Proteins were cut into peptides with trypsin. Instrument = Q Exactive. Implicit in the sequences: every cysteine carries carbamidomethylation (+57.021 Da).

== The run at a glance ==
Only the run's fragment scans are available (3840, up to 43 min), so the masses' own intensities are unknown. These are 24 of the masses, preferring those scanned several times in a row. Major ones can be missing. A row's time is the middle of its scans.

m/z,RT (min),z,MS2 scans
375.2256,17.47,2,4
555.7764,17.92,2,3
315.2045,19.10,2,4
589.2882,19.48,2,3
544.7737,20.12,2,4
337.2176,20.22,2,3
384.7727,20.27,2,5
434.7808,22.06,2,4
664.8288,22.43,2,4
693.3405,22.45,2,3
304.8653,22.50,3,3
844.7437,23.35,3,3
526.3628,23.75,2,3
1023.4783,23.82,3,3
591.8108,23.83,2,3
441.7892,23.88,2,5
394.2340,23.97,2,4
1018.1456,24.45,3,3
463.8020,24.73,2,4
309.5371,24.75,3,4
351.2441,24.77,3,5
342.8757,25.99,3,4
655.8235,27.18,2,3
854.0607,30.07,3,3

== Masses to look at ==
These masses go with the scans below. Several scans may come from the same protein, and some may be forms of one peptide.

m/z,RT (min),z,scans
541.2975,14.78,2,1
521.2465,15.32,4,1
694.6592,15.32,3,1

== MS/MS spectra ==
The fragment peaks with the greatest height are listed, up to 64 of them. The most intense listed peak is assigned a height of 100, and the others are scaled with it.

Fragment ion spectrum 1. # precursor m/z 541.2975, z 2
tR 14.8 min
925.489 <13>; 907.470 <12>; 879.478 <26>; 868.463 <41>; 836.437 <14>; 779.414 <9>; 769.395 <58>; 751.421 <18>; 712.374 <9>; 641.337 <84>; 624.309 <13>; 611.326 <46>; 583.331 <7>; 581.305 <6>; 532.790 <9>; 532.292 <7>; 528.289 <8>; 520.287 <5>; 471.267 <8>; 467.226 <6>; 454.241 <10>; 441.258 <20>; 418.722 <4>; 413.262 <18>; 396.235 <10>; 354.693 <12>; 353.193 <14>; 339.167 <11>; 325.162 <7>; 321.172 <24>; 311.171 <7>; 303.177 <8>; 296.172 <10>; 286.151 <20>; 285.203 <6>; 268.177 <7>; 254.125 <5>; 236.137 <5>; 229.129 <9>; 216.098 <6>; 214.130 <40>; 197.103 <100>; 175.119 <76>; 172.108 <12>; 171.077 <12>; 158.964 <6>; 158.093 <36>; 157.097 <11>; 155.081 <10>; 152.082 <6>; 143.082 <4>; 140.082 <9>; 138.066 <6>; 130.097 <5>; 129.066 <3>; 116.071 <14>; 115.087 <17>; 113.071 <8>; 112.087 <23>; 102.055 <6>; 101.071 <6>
Marked peaks: {"y1 +R": 175.119, "y7": 641.337, "y7^2": 321.172, "y8 +A": 712.374, "y9 +G": 769.395, "y10 +V": 868.463, "b2 +GR": 214.130, "b5 +VGA": 441.258, "b11": 907.470, "b11^2": 454.241, "y1-17": 158.093, "y7-17": 624.309, "b2-17": 197.103, "b3-17": 296.172, "b4-17": 353.193, "a3": 285.203, "a5": 413.262, "a11": 879.478, "parent-18^2": 532.292, "int(GA-28)": 101.071, "int(GA)": 129.066, "int(PG)": 155.081, "int(VG)": 157.097, "int(AGS)": 216.098, "int(PGPAGS)": 467.226, "imm(R-17)": 112.087, "parent-18^2 13C": 532.790}
Candidate peptides: {"GRVGAPGPAGSR": "90%"}

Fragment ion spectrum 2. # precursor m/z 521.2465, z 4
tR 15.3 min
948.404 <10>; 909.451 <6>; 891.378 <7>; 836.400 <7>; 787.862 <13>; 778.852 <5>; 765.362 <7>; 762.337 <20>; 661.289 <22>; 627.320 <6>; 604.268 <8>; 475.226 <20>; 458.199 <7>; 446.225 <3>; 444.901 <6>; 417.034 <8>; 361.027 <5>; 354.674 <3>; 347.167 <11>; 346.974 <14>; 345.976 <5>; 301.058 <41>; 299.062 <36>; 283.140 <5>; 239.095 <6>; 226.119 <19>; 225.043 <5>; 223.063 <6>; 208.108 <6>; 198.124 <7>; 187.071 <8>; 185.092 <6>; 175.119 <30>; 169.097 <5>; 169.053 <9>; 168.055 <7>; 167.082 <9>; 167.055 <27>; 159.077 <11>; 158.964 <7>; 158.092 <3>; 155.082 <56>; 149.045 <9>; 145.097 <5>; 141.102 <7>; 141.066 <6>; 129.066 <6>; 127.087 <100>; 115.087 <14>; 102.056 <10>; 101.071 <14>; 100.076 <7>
Marked peaks: {"y1 +R": 175.119, "y3 +GD": 347.167, "y4 +Q": 475.226, "y5 +E": 604.268, "y6 +G": 661.289, "y7 +T": 762.337, "y8 +E": 891.378, "y9 +G": 948.404, "b2 +GP": 155.082, "b10^2": 446.225, "y1-17": 158.092, "y4-17": 458.199, "a2": 127.087, "int(TG-18)": 141.066, "int(TG)": 159.077, "int(PS-18)": 167.082, "int(PS)": 185.092, "int(GE)": 187.071, "int(PQ-28)": 198.124, "int(PQ)": 226.119, "int(GPQ)": 283.140, "imm(Q)": 101.071, "imm(E)": 102.056}
Candidate peptides: {"GPSGPQGPRGDKGETGEQGDR": "99%"}

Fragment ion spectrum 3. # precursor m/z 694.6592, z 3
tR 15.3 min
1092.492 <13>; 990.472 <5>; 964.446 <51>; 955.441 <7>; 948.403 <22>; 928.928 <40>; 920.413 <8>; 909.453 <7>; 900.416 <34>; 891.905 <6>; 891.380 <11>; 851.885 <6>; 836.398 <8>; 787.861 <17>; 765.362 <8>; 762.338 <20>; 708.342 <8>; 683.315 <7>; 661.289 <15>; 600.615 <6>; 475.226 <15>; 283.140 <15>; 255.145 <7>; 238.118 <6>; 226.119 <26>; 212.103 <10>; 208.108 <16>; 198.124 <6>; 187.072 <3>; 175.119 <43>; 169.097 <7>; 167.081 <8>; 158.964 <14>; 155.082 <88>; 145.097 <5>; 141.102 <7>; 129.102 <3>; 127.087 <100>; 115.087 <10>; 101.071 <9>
The same neutral mass as scan 2, in a different charge state and at about the same time. Recurring here: that scan's b2, y1, y4, y6, y7, y8 and y9.
Marked peaks: {"y1 +R": 175.119, "y4 +QGD": 475.226, "y4^2": 238.118, "y6 +GE": 661.289, "y7 +T": 762.338, "y8 +E": 891.380, "y9 +G": 948.403, "y19^2": 964.446, "b2 +GP": 155.082, "y19-18^2": 955.441, "a2": 127.087, "int(GE)": 187.072, "int(PQ-28)": 198.124, "int(PQ)": 226.119, "int(GPQ)": 283.140, "imm(Q)": 101.071}
Candidate peptides: {"GPSGPQGPRGDKGETGEQGDR": "90%"}

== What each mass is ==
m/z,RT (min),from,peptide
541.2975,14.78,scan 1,GRVGAPGPAGSR
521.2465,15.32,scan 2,GPSGPQGPRGDKGETGEQGDR
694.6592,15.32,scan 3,GPSGPQGPRGDKGETGEQGDR